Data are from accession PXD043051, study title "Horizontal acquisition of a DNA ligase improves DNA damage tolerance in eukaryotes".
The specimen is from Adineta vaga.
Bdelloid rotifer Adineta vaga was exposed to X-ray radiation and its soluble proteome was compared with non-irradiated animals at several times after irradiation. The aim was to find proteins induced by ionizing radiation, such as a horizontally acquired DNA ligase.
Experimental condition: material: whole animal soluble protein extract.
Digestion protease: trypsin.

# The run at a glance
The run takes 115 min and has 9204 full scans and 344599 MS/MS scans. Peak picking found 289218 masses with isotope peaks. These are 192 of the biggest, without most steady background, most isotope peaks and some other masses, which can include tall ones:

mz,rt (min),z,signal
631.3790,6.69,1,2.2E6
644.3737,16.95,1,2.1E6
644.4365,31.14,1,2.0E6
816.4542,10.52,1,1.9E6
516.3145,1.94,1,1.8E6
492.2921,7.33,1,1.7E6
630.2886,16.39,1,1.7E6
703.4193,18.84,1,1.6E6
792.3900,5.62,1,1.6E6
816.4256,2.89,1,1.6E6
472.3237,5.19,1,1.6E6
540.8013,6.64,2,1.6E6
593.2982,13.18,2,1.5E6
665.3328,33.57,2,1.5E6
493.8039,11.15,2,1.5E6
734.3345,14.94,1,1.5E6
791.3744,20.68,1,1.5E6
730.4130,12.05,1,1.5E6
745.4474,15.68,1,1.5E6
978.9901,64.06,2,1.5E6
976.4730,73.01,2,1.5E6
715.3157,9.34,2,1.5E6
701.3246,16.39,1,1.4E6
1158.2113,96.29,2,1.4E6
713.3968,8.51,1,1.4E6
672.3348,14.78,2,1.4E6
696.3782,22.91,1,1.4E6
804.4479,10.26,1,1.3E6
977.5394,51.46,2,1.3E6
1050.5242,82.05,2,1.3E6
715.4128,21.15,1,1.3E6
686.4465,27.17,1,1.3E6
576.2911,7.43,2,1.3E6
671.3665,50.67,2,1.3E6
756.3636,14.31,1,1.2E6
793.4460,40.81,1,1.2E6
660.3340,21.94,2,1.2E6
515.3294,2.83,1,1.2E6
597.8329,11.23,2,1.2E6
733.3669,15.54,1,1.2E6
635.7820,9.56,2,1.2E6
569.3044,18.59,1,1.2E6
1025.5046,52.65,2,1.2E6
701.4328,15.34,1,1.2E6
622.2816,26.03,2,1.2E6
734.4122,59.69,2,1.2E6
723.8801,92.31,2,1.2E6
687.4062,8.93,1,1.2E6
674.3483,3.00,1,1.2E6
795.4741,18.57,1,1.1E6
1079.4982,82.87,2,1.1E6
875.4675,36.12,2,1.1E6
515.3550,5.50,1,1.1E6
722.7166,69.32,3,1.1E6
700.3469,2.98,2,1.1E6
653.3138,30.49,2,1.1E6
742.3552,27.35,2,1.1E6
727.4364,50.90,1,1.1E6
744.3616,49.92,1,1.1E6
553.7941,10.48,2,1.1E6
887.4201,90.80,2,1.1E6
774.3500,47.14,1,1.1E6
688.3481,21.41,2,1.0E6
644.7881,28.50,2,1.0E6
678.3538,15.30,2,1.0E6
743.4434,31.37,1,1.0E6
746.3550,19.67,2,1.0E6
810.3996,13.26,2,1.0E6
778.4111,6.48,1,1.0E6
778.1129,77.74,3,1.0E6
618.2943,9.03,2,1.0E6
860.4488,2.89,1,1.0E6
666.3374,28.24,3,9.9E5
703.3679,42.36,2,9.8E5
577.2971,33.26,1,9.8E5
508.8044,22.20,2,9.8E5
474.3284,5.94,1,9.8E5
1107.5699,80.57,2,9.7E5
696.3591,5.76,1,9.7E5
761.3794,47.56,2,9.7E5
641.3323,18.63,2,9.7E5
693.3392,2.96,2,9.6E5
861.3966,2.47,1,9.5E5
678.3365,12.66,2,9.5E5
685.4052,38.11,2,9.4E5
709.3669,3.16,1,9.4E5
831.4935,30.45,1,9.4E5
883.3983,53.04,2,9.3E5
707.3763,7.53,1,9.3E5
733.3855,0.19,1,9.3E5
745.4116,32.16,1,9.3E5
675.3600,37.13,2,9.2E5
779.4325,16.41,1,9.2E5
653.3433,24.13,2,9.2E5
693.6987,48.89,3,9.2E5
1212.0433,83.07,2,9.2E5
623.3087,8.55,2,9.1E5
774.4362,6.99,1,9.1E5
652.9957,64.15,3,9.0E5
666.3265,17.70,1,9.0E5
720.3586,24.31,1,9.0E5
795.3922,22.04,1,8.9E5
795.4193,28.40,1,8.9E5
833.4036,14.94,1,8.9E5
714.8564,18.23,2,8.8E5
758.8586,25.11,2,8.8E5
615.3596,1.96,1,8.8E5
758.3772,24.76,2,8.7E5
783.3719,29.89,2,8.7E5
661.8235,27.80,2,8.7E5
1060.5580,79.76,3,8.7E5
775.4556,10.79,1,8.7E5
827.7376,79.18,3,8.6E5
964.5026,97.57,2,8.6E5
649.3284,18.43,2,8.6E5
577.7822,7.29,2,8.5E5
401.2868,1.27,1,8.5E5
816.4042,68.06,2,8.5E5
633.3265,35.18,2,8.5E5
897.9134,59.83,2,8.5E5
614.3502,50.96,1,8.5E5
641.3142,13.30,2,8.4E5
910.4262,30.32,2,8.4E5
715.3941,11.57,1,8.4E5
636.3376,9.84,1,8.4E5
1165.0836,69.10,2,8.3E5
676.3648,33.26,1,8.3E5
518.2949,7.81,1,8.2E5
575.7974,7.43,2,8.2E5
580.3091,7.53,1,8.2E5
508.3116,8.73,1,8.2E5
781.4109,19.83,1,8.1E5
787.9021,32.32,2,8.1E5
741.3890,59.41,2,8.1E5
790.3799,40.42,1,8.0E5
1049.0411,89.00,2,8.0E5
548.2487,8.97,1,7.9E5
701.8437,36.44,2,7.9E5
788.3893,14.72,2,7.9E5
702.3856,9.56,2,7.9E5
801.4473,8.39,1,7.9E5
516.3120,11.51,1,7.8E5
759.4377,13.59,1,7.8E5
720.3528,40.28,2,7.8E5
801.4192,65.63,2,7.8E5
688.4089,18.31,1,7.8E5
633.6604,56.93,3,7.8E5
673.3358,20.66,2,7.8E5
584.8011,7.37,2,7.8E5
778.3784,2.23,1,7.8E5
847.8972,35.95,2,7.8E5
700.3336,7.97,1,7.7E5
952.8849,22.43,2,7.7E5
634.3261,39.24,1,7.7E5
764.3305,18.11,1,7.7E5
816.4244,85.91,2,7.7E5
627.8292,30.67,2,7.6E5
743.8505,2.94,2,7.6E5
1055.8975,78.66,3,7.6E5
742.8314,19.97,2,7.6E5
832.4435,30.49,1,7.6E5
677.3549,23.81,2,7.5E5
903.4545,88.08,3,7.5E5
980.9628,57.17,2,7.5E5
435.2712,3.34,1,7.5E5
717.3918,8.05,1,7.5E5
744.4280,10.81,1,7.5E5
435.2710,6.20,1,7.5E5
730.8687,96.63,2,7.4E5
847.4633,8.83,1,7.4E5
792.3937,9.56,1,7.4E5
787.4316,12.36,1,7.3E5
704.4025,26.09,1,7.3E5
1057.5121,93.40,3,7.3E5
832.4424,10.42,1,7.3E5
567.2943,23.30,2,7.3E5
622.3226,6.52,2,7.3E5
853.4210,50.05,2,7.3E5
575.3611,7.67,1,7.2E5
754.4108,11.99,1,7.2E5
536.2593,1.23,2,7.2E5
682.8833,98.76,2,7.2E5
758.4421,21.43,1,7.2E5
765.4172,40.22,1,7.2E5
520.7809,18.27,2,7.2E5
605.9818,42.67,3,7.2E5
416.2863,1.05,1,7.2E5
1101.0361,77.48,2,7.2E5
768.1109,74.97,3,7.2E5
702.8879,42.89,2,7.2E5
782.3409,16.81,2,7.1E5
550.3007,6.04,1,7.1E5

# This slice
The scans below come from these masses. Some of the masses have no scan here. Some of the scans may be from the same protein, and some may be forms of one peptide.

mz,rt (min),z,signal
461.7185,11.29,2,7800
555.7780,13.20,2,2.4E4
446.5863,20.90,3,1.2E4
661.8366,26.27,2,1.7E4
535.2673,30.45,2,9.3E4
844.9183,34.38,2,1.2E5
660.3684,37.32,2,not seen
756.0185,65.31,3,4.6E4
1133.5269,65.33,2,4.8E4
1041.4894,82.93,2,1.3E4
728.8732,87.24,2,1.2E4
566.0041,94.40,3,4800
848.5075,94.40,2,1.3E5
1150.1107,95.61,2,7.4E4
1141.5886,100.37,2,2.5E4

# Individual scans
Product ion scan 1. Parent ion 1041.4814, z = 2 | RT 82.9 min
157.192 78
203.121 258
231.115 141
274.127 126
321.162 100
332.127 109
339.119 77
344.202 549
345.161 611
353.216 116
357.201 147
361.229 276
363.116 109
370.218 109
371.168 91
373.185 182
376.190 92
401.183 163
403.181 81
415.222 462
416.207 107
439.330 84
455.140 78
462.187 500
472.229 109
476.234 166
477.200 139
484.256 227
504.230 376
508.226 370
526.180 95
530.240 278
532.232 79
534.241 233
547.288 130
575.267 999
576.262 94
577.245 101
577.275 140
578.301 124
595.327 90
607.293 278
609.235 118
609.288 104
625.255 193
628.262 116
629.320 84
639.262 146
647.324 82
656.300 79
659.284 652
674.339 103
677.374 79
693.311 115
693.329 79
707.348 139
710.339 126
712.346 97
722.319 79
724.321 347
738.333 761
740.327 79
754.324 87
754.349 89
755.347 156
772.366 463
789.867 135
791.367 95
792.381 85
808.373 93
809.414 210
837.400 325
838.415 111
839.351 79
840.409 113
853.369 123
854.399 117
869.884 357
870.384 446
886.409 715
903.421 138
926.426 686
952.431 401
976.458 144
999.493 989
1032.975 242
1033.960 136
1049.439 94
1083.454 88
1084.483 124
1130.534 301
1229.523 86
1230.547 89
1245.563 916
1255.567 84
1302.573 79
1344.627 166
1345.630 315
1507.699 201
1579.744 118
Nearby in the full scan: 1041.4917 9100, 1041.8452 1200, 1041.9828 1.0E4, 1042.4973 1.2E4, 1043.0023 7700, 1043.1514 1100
Leading candidate: MVLC(cam)AYVDMLNLEDHMK (99%)
What each peak is:
- b5, 575.27
- y8, 999.49
- y10, 1245.56
- b6, 738.33
- y7, 886.41
- y15++, 926.43
- y5, 659.28
- internal LC(cam)A, 345.16
- b3, 344.20
- y6, 772.37
- y14++ 13C, 870.38
- b8, 952.43
- b4, 504.23
- internal LC(cam)AY, 508.23
- y14++, 869.88
- b7, 837.40
- y9, 1130.53
- y4, 530.24
- a2, 203.12
- precursor-NH3++, 1032.98
- y12, 1507.70
- a4, 476.23
- y11, 1344.63
- y6-NH3, 755.35
- b2, 231.12
- y13++, 789.87
- a6, 710.34
- y12++, 754.35

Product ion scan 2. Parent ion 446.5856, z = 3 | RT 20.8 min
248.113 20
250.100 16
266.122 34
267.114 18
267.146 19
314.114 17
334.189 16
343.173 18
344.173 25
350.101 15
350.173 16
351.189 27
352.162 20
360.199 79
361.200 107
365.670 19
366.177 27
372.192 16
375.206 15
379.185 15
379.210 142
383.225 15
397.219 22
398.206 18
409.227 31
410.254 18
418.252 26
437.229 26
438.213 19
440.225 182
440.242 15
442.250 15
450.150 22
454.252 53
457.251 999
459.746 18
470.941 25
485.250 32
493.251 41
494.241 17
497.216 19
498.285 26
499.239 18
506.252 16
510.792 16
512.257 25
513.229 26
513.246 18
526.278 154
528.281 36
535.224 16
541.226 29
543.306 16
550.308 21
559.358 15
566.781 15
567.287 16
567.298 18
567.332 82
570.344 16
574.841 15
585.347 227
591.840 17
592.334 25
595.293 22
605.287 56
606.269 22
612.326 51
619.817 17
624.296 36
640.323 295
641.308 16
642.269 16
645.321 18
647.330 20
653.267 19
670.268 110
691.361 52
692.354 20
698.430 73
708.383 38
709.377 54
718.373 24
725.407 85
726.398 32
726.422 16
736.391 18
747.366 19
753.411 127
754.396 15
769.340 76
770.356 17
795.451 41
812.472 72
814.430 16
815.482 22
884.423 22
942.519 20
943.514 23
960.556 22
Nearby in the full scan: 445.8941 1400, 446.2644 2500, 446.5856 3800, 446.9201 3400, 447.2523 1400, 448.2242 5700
Leading candidate: HQLFNLKPGQR (99%)
What each peak is:
- y4, 457.25
- b5, 640.32
- y5, 585.35
- y4-NH3, 440.23
- b4, 526.28
- b3, 379.21
- b6, 753.41
- b3-H2O, 361.20
- a6, 725.41
- y3, 360.20
- y6, 698.43
- y7, 812.47
- a5, 612.33
- y7-NH3, 795.45
- b2, 266.12
- a4, 498.29
- y10-NH3++, 592.33
- b2-H2O, 248.11
- y8-NH3, 942.52
- y3-NH3, 343.17
- internal LFN, 375.21

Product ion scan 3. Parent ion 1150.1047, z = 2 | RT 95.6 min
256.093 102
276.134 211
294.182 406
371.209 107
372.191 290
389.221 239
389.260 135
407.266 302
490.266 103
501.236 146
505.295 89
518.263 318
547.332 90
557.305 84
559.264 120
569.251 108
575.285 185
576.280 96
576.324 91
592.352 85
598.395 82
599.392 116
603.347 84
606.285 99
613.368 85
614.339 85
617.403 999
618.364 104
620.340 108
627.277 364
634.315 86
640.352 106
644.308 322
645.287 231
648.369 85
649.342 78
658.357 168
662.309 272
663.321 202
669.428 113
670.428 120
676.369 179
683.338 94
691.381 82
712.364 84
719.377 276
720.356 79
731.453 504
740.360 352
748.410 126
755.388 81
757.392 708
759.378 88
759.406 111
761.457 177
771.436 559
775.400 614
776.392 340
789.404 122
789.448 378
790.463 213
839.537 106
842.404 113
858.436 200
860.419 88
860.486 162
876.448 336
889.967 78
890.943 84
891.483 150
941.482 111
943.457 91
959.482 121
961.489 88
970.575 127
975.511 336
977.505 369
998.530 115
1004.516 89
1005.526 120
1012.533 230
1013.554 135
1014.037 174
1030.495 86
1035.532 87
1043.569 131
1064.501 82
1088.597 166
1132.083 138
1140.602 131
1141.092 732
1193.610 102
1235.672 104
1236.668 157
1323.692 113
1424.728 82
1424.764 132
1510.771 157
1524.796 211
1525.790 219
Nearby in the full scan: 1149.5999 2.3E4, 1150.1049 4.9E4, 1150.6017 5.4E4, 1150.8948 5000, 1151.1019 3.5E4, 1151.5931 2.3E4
Leading candidate: QFLEGSITTSFLDENPLLFK (50%); QFLEGSITTSFLDENPILFK (50%)
What each peak is (best match):
- y5, 617.40
- precursor-H2O++, 1141.09
- b7-H2O, 757.39
- b7, 775.40
- y6, 731.45
- y2, 294.18
- b9, 977.51
- y8, 975.51
- b8, 876.45
- b6-H2O, 644.31
- b4, 518.26
- y3, 407.27
- b3-NH3, 372.19
- b6, 662.31
- b3, 389.22
- b6-NH3, 645.29
- y18++, 1012.53
- y13 13C, 1525.79
- b2, 276.13
- y13, 1524.80
- b8-H2O, 858.44
- b5, 575.29
- y9, 1088.60
- y7, 860.49
- y10 13C, 1236.67
- y16++, 891.48
- b4-NH3, 501.24
- b9-H2O, 959.48
- b3-H2O, 371.21
- y10, 1235.67
- a4, 490.27
- y12++, 712.36

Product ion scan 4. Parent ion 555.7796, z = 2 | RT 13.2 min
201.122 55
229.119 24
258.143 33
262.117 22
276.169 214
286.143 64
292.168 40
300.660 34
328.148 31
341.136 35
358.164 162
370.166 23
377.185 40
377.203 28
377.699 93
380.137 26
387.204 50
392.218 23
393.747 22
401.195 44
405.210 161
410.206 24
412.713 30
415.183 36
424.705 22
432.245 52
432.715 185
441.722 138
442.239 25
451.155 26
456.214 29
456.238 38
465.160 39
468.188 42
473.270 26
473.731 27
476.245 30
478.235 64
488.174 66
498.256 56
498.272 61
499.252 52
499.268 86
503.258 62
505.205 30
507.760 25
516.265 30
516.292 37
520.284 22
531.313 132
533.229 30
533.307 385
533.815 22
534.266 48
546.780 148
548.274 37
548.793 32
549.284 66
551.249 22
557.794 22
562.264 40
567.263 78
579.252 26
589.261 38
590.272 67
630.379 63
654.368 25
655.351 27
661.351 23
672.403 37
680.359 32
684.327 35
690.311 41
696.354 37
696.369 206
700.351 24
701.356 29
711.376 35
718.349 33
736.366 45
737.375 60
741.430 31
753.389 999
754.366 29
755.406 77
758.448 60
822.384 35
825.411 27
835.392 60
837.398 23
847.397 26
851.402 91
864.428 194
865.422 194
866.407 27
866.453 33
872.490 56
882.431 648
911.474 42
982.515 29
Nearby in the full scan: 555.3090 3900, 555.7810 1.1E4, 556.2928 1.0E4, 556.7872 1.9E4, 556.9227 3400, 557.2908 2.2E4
Leading candidate: DLEGYKETR (99%)
What each peak is:
- y6, 753.39
- y7, 882.43
- y4, 533.31
- y2, 276.17
- y5, 696.37
- y7-H2O, 864.43
- y7-NH3, 865.42
- y7-H2O++, 432.72
- b3, 358.16
- y3, 405.21
- precursor-H2O++, 546.78
- y7++, 441.72
- b7, 835.39
- y8++, 498.26
- a2, 201.12
- y3-H2O, 387.20
- y6-NH3, 736.37
- internal YK, 292.17
- b4, 415.18
- internal KE, 258.14
- y6++, 377.20
- b2, 229.12

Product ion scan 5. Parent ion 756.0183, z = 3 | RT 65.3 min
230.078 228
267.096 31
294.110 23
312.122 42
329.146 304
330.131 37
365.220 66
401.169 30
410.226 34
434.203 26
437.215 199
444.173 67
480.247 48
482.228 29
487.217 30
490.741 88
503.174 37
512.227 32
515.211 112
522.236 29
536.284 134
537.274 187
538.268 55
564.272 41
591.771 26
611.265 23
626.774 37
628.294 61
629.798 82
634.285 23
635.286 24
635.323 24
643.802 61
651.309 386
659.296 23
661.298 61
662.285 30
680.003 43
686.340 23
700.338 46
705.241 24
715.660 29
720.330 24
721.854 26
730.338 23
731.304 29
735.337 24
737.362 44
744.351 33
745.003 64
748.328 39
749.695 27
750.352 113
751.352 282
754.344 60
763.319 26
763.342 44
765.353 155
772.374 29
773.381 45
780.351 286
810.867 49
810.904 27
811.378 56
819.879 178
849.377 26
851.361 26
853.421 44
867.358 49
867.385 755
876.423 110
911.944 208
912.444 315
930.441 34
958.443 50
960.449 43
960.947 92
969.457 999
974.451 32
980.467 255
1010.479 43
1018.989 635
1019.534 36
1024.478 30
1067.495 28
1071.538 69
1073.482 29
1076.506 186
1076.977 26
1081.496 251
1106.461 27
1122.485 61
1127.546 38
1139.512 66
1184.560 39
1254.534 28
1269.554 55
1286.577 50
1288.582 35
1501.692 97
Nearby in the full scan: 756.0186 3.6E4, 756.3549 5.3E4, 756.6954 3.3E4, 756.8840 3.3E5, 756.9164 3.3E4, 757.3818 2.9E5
Leading candidate: NDVDAIHPGYGFLSENGDFAK (99%)
What each peak is:
- y18++, 969.46
- y8, 867.39
- y19++, 1018.99
- y6, 651.31
- y17++ 13C, 912.44
- b3, 329.15
- y7, 780.35
- y14++, 751.35
- y9, 980.47
- b2, 230.08
- y17++, 911.94
- internal DAIH, 437.22
- y5, 537.27
- y20++, 1076.51
- y15++, 819.88
- b7, 765.35
- precursor-NH3+++, 750.35
- b5, 515.21
- y16++, 876.42
- y14, 1501.69
- y18-NH3++, 960.95
- y9++, 490.74
- b4, 444.17
- y3, 365.22
- b11, 1139.51
- b12++, 643.80
- b11-NH3, 1122.49
- b6, 628.29
- y15-NH3++, 811.38
- b12-NH3, 1269.55
- b12, 1286.58
- y15-H2O++, 810.87
- y4, 480.25
- b13++, 700.34
- a7, 737.36
- y18-H2O++, 960.45
- y19-NH3++, 1010.48
- b3-NH3, 312.12
- y10++, 564.27
- b7-NH3, 748.33
- y11, 1184.56
- y10, 1127.55
- internal DVD, 330.13
- a5, 487.22
- internal DVDA, 401.17
- y9-NH3++, 482.23
- internal PGYGF, 522.24
- y20-H2O++, 1067.50
- y8-H2O, 849.38
- y8++, 434.20
- y7-NH3, 763.32
- b14-NH3++, 735.34
- internal PGYGFL, 635.32
- b12-NH3++, 635.29
- y6-NH3, 634.29
- b6-NH3, 611.27

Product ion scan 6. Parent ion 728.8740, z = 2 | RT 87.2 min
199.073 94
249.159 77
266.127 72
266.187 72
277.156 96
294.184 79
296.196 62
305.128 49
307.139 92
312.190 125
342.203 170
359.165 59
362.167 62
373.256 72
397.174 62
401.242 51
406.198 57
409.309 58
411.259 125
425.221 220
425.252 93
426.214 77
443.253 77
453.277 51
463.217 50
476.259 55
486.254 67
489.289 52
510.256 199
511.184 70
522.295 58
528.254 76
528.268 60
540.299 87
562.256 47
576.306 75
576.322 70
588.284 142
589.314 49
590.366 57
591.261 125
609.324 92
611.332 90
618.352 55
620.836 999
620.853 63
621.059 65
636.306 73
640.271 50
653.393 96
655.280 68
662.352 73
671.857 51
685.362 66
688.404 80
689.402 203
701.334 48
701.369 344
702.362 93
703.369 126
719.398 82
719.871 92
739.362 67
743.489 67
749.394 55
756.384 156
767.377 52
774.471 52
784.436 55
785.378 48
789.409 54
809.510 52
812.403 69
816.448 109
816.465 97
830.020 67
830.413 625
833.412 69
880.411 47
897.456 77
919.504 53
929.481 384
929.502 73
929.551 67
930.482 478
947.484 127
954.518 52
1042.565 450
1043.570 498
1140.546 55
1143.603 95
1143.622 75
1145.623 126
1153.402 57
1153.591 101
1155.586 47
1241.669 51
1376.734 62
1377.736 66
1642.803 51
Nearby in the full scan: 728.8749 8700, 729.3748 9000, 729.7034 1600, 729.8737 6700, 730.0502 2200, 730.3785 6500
Leading candidate: DTPTLVELYMFK (99%)
What each peak is:
- y10++, 620.84
- y6, 830.41
- y8 13C, 1043.57
- y8, 1042.57
- y7, 929.48
- y5, 701.37
- y3, 425.22
- b5-H2O, 510.26
- internal LVE, 342.20
- b7, 756.38
- y4, 588.28
- internal PTL, 312.19
- internal PTLV, 411.26
- y2-NH3, 277.16
- y9, 1143.60
- b2-H2O, 199.07
- b6-H2O, 609.32
- precursor-H2O++, 719.87
- internal PTLVE, 540.30
- y2, 294.18
- internal TLVE, 443.25
- y11-H2O++, 662.35
- y6-H2O, 812.40
- b4-H2O, 397.17
- b5, 528.27
- internal ELY, 406.20

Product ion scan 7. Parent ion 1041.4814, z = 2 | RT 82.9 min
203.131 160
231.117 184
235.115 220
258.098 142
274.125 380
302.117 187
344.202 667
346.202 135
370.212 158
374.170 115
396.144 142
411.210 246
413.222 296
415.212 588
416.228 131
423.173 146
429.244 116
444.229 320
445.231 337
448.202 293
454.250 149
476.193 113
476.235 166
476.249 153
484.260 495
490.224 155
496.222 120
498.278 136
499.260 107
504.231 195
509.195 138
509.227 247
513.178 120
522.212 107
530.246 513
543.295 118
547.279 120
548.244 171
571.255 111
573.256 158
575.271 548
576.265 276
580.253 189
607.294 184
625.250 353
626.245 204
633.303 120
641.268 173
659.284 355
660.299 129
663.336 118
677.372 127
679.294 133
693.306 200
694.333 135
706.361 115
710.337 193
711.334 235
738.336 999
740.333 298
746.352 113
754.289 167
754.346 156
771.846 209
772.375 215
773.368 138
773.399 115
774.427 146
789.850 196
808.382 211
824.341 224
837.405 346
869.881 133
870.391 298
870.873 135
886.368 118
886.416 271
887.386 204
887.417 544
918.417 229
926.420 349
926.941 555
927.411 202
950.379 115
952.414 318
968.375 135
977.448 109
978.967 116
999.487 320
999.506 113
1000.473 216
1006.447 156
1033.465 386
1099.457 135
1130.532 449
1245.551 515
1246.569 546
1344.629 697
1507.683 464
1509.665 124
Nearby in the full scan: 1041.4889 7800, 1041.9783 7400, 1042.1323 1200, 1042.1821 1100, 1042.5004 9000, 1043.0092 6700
The same precursor as scan 1 and at about the same time. The peaks in common include that scan's y8, y9, y10, y11, y12, y12++, y14++ and y15++.
Leading candidate: MVLC(cam)AYVDMLNLEDHMK (99%)
What each peak is:
- b6, 738.34
- y11, 1344.63
- b3, 344.20
- y3, 415.21
- b5, 575.27
- y10, 1245.55
- y4, 530.25
- y12, 1507.68
- y9, 1130.53
- y5, 659.28
- y15++, 926.42
- b7, 837.41
- internal VLC(cam)A, 444.23
- y8, 999.49
- b8, 952.41
- y7, 886.42
- y6, 772.38
- b4, 504.23
- a6, 710.34
- b2, 231.12
- y5-H2O, 641.27
- a4, 476.24
- y12++, 754.35
- y14++, 869.88
- internal EDHM, 513.18

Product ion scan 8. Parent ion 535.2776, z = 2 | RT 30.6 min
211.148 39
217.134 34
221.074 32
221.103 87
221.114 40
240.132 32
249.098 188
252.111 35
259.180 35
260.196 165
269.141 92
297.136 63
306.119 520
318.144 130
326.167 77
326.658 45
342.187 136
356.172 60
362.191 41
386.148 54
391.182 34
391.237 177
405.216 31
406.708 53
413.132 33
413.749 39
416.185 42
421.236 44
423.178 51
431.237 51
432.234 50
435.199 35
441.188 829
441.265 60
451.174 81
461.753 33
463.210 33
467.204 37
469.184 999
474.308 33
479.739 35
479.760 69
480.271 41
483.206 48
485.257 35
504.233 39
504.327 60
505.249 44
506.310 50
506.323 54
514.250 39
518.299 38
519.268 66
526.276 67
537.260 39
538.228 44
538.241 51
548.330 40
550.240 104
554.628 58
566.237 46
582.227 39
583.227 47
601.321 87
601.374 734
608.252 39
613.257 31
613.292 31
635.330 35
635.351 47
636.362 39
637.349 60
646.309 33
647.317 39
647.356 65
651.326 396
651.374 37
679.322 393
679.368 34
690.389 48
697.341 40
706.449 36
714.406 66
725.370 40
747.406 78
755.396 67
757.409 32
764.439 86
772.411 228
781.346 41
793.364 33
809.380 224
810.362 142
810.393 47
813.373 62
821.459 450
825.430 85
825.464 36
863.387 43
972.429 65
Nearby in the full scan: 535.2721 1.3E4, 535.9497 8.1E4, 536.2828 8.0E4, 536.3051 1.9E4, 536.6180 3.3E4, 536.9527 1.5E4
Leading candidate: (pyro)-EHGYPIMLK (90%)
What each peak is:
- b4, 469.18
- a4, 441.19
- y5, 601.37
- b3, 306.12
- y7, 821.46
- a6, 651.33
- b6, 679.32
- b2, 249.10
- y3, 391.24
- y2, 260.20
- b7, 810.36
- internal PIM, 342.19
- internal GYP, 318.14
- a2, 221.10
- y6, 764.44
- b4-H2O, 451.17
- y6-NH3, 747.41
- y8++, 479.76
- precursor-H2O++, 526.28
- y4, 504.33
- a5, 538.24
- b5, 566.24
- internal YPIM, 505.25

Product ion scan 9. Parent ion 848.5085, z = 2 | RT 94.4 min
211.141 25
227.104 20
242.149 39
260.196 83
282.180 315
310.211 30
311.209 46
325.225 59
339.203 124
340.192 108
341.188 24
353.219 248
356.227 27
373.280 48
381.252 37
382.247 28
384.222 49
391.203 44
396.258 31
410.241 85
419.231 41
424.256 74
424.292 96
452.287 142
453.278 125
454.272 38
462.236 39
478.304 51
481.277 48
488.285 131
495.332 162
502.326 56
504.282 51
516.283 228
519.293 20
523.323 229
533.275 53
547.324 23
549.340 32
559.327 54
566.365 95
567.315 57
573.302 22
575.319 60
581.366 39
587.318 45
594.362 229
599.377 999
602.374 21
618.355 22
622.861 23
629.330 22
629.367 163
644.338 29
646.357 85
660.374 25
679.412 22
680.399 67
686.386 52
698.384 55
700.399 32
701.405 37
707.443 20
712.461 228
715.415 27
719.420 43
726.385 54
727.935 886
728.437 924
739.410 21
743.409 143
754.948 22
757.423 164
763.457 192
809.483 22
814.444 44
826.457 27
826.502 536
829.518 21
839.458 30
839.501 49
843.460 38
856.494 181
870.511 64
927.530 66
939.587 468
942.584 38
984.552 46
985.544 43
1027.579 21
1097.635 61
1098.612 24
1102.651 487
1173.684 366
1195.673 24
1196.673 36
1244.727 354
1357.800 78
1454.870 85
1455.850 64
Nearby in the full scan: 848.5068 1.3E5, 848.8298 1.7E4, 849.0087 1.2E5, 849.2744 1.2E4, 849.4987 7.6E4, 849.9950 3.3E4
Leading candidate: GLAPIAAYLNIPEIIK (99%)
What each peak is:
- y5, 599.38
- y13++ 13C, 728.44
- y13++, 727.94
- y7, 826.50
- y9, 1102.65
- y8, 939.59
- y10, 1173.68
- y11, 1244.73
- internal LAP, 282.18
- internal APIA, 353.22
- b6, 523.32
- b7, 594.36
- internal PIAAY, 516.28
- y6, 712.46
- y14++, 763.46
- b8, 757.42
- internal PIAAYL, 629.37
- a6, 495.33
- b5, 452.29
- b4, 339.20
- a5, 424.29
- a7, 566.37
- y13, 1454.87
- y2, 260.20
- y12, 1357.80
- b9, 870.51
- b11, 1097.64
- y4, 502.33
- internal YLNI, 504.28
- precursor-H2O++, 839.50
- y3, 373.28
- a4, 311.21
- b10, 984.55
- y13-NH3++, 719.42
- internal IAAY, 419.23
- b3, 242.15
- internal AYLN, 462.24
- y5-H2O, 581.37
- y11++, 622.86
- y7-NH3, 809.48
- y12++, 679.41
- y14-NH3++, 754.95
- b8-H2O, 739.41
- internal PE, 227.10

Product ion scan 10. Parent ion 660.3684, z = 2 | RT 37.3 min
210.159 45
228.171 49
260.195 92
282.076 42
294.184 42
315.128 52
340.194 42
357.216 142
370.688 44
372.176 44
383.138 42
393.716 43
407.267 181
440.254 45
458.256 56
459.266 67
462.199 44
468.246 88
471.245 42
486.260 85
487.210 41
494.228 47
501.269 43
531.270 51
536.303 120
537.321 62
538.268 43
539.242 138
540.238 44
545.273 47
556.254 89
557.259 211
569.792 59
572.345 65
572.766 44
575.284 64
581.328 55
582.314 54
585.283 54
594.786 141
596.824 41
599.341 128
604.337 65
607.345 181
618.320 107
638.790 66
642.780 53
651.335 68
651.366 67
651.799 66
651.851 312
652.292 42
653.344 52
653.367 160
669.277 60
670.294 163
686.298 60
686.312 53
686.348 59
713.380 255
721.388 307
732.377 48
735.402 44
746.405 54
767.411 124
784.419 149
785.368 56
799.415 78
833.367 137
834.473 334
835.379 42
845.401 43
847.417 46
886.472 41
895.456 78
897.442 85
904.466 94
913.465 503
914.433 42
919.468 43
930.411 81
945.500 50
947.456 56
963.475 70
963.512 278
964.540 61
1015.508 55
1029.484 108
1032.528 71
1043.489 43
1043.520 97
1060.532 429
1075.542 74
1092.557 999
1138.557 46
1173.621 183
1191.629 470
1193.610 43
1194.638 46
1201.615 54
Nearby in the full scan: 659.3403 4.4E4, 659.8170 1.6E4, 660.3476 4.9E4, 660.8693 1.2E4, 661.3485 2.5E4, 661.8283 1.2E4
Leading candidate: KIEDLNAEFLK (75%); KIDELNAEFLK (25%)
What each peak is (best match):
- b8, 913.47
- y10, 1191.63
- b9, 1060.53
- y7, 834.47
- precursor-NH3++, 651.85
- y6, 721.39
- b6, 713.38
- b10, 1173.62
- y5, 607.35
- y3, 407.27
- b7, 784.42
- b5, 599.34
- y4, 536.30
- y2, 260.20
- b4-H2O, 468.25
- b4, 486.26
- b8-H2O, 895.46
- precursor-H2O++, 651.37
- b5-H2O, 581.33
- b5-NH3, 582.31
- internal NAE, 315.13
- internal NAEF, 462.20
- internal IEDL, 471.25

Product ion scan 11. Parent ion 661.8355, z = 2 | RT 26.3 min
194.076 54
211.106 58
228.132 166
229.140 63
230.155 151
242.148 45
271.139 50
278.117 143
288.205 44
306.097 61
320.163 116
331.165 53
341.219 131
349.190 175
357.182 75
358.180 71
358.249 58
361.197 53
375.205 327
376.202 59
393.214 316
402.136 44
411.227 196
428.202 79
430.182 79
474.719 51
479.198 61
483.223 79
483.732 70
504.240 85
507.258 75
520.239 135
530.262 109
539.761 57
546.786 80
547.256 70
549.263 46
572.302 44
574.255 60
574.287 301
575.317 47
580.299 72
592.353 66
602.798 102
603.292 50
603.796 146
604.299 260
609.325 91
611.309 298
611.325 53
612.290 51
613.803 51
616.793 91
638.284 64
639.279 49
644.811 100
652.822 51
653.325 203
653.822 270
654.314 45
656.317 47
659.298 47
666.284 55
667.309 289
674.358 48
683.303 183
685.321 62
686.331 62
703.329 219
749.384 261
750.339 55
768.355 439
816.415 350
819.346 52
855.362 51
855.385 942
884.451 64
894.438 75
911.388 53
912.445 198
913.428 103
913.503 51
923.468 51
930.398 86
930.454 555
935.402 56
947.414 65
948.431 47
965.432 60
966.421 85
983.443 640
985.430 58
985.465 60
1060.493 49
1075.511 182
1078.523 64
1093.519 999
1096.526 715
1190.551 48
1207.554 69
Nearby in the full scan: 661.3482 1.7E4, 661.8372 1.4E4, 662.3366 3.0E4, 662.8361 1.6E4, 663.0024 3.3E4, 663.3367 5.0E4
Leading candidate: no reliable match

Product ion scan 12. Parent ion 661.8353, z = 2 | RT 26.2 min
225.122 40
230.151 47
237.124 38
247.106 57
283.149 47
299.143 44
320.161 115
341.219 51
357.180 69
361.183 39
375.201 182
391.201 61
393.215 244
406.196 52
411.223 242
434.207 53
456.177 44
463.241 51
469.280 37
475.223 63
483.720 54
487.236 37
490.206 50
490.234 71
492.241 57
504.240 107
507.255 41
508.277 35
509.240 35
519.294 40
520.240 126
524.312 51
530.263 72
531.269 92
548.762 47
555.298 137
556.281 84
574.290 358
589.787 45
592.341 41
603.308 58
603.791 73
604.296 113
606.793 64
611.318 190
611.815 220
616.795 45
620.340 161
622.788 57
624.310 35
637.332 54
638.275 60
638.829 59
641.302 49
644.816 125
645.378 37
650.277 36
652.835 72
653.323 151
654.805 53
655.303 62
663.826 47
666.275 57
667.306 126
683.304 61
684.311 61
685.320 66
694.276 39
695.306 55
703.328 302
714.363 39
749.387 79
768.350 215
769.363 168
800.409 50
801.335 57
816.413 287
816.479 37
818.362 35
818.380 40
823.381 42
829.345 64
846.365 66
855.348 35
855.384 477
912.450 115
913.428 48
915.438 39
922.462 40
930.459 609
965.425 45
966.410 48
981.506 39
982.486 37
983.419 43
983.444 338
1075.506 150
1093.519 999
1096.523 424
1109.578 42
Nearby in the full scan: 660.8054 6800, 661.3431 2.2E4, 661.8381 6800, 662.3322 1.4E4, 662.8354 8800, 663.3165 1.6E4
Leading candidate: unknown

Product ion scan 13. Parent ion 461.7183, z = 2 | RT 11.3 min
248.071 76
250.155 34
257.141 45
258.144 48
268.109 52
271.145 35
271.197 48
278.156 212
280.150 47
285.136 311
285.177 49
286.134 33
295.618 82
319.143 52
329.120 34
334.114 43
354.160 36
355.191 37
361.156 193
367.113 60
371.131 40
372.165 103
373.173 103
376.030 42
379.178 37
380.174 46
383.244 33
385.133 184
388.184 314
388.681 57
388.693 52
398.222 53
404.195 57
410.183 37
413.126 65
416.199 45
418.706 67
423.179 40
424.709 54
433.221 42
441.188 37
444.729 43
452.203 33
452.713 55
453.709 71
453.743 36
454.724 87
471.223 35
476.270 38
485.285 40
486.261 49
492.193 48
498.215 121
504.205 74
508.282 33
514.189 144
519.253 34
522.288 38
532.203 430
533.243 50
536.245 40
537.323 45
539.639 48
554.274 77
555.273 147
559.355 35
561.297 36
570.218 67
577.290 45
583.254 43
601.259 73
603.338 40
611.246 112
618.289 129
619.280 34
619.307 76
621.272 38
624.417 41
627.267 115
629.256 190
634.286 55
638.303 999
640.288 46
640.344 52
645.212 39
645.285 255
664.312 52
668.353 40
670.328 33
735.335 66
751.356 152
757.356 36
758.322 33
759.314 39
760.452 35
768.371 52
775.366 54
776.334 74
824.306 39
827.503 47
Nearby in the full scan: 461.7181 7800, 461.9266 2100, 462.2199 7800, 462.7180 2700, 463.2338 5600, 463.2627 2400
Leading candidate: FHSC(cam)LMK (98%)
What each peak is:
- y5, 638.30
- b4, 532.20
- y6++, 388.18
- b2, 285.14
- b5, 645.29
- y2, 278.16
- internal SC(cam)L, 361.16
- internal HSC(cam), 385.13
- b4-H2O, 514.19
- internal HSC(cam)L, 498.22
- b5-H2O, 627.27
- b3, 372.17
- internal SC(cam), 248.07
- b6, 776.33
- a4, 504.21
- precursor-H2O++, 452.71
- y6, 775.37
- a2, 257.14
- y5-NH3, 621.27
- y6-H2O++, 379.18
- b3-H2O, 354.16
- y6-H2O, 757.36
- b6-H2O, 758.32

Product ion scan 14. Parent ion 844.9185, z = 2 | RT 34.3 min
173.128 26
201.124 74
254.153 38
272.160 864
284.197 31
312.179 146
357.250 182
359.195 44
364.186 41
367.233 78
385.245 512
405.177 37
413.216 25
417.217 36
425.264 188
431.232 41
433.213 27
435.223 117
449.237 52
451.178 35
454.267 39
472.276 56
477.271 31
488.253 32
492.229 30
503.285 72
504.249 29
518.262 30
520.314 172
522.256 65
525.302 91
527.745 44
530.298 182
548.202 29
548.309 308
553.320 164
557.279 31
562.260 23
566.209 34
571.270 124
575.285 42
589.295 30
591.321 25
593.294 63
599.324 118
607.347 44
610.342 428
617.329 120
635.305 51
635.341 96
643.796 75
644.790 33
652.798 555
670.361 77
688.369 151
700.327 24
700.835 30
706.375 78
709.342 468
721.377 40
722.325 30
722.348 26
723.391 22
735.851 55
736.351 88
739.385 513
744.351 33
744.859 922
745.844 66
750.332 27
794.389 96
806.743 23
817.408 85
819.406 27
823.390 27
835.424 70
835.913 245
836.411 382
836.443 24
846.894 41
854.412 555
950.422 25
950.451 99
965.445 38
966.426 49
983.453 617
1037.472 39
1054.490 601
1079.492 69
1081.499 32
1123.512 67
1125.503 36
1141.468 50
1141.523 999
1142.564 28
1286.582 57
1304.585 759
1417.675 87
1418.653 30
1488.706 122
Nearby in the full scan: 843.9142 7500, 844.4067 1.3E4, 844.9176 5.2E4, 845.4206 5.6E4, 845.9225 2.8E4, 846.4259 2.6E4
Leading candidate: TVAIYSAEDEGQLHR (99%)
What each peak is:
- y10, 1141.52
- y13++, 744.86
- b3, 272.16
- y11, 1304.59
- y8, 983.45
- y9, 1054.49
- y11++, 652.80
- y7, 854.41
- y6, 739.39
- b4, 385.25
- y12++, 709.34
- y5, 610.34
- precursor-NH3++, 836.41
- b5, 548.31
- precursor-H2O++, 835.91
- y3, 425.26
- b5-H2O, 530.30
- a4, 357.25
- a5, 520.31
- y4, 553.32
- b7-H2O, 688.37
- y2, 312.18
- y10++, 571.27
- y13, 1488.71
- b6-H2O, 617.33
- internal AIYS, 435.22
- b9, 950.45
- y14++, 794.39
- b6, 635.34
- y13-NH3++, 736.35
- y12, 1417.68
- b8-H2O, 817.41
- b4-H2O, 367.23
- b7, 706.38
- y11-H2O++, 643.80
- b2, 201.12
- b8, 835.42
- b10, 1079.49
- y10-H2O, 1123.51
- y11-H2O, 1286.58
- y13-H2O++, 735.85
- y8-NH3, 966.43
- y9++, 527.75
- a6, 607.35
- internal IYS, 364.19
- y6-H2O, 721.38
- y9-NH3, 1037.47
- y8-H2O, 965.45
- b3-H2O, 254.15
- internal VAI, 284.20
- y12-NH3++, 700.84
- y8++, 492.23
- a2, 173.13
- y6-NH3, 722.35
- y12-H2O++, 700.33
- y10-H2O++, 562.26

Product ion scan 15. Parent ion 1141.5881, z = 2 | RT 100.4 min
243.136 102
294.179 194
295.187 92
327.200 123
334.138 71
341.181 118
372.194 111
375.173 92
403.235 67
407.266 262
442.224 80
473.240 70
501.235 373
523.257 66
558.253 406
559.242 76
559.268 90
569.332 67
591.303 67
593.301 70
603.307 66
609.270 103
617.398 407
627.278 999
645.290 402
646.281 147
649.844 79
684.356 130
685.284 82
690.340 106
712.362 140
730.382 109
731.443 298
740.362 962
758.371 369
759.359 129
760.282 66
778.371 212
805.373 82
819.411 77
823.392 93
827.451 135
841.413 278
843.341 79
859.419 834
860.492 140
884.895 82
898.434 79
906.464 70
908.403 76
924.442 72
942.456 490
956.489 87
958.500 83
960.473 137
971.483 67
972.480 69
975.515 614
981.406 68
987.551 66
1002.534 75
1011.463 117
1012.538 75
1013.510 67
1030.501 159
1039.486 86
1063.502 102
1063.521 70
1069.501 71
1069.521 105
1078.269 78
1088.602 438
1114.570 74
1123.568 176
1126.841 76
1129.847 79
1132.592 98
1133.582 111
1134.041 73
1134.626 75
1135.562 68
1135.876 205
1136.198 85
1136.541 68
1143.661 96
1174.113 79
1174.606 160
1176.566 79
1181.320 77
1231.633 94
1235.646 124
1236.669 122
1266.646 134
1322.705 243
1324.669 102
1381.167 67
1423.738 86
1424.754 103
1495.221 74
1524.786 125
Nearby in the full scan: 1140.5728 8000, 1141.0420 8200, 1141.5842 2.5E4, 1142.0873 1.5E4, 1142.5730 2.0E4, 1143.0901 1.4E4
Leading candidate: (pyro)-QFLEGSITTSFLDENPLLFK (50%); (pyro)-QFLEGSITTSFLDENPILFK (50%)
What each peak is (best match):
- b6-H2O, 627.28
- b7-H2O, 740.36
- b8, 859.42
- y8, 975.52
- b9-H2O, 942.46
- y9, 1088.60
- y5, 617.40
- b5, 558.25
- b6, 645.29
- b4, 501.24
- b7, 758.37
- y6, 731.44
- b8-H2O, 841.41
- y3, 407.27
- y11, 1322.71
- y2, 294.18
- y7, 860.49
- b9, 960.47
- y13, 1524.79
- y10, 1235.65
- b3, 372.19
- a7, 730.38
- internal LE, 243.14
- precursor-H2O++, 1132.59
- y12, 1423.74
- y8-NH3, 958.50
- b11-H2O, 1176.57
- y18++, 1012.54
- a4, 473.24

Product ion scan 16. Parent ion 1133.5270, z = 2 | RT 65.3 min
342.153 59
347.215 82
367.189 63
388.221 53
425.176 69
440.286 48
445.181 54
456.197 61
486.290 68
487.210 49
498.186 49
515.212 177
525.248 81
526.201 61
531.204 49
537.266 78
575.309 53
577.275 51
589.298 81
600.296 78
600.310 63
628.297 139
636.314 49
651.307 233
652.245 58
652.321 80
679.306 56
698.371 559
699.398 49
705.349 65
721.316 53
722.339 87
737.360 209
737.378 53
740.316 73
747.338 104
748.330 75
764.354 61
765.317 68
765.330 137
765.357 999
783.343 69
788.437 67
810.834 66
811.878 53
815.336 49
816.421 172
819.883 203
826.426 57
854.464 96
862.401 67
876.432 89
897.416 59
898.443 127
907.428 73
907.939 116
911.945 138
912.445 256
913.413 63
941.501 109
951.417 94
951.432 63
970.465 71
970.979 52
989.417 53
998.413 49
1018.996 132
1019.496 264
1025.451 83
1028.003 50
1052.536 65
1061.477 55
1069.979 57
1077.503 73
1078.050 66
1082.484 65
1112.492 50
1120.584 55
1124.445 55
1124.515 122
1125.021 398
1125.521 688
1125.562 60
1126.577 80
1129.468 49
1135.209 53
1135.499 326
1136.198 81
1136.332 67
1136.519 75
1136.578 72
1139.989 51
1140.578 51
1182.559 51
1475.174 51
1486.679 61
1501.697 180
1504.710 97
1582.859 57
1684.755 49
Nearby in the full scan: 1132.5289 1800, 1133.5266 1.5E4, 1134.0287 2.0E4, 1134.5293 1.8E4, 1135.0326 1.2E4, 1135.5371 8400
The same neutral mass as scan 5, in a different charge state and at about the same time. Recurring here: scan 5's b7, y5, y6, y14, y15++, y16++, y17++ and y19++.
Leading candidate: NDVDAIHPGYGFLSENGDFAK (99%)
What each peak is:
- b7, 765.36
- precursor-NH3++ 13C, 1125.52
- precursor-NH3++, 1125.02
- y19++ 13C, 1019.50
- y17++ 13C, 912.45
- y6, 651.31
- a7, 737.36
- y15++, 819.88
- y14, 1501.70
- b5, 515.21
- b6, 628.30
- y17++, 911.95
- y19++, 1019.00
- precursor-H2O++, 1124.52
- b7-H2O, 747.34
- b18++, 951.42
- y16++, 876.43
- y5, 537.27
- a6, 600.30
- b7-NH3, 748.33
- b8, 862.40
- b10, 1082.48
- b14, 1486.68
- b5-NH3, 498.19

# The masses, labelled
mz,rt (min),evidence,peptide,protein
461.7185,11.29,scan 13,FHSC(cam)LMK,pyruvate carboxylase (A0A815D923)
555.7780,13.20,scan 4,DLEGYKETR,pyruvate carboxylase (A0A815D923)
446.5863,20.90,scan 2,HQLFNLKPGQR,pyruvate carboxylase (A0A815D923)
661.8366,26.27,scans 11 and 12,unknown,-
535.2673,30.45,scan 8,(pyro)-EHGYPIMLK,a variant or close relative of pyruvate carboxylase (A0A815D923)
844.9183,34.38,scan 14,TVAIYSAEDEGQLHR,pyruvate carboxylase (A0A815D923)
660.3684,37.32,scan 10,KIEDLNAEFLK (uncertain),"pyruvate carboxylase (A0A815D923), if the peptide is right"
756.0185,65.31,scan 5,NDVDAIHPGYGFLSENGDFAK,pyruvate carboxylase (A0A815D923)
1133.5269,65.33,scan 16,NDVDAIHPGYGFLSENGDFAK,pyruvate carboxylase (A0A815D923)
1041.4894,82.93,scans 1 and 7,MVLC(cam)AYVDMLNLEDHMK,pyruvate carboxylase (A0A815D923)
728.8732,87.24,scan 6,DTPTLVELYMFK,pyruvate carboxylase (A0A815D923)
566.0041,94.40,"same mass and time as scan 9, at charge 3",GLAPIAAYLNIPEIIK,pyruvate carboxylase (A0A815D923)
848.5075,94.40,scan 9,GLAPIAAYLNIPEIIK,pyruvate carboxylase (A0A815D923)
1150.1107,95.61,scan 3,QFLEGSITTSFLDENPLLFK (I or L uncertain),a variant or close relative of pyruvate carboxylase (A0A815D923)
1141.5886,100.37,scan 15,(pyro)-QFLEGSITTSFLDENPLLFK (I or L uncertain),a variant or close relative of pyruvate carboxylase (A0A815D923)

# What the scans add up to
- Scans 1, 2, 3, 4, 5, 6, 7, 8, 9, 13, 14, 15 and 16: 10 peptides of pyruvate carboxylase (EDS130_LOCUS30276, A0A815D923, Adineta ricciae) or of its close relatives. Scan 10 may belong here too.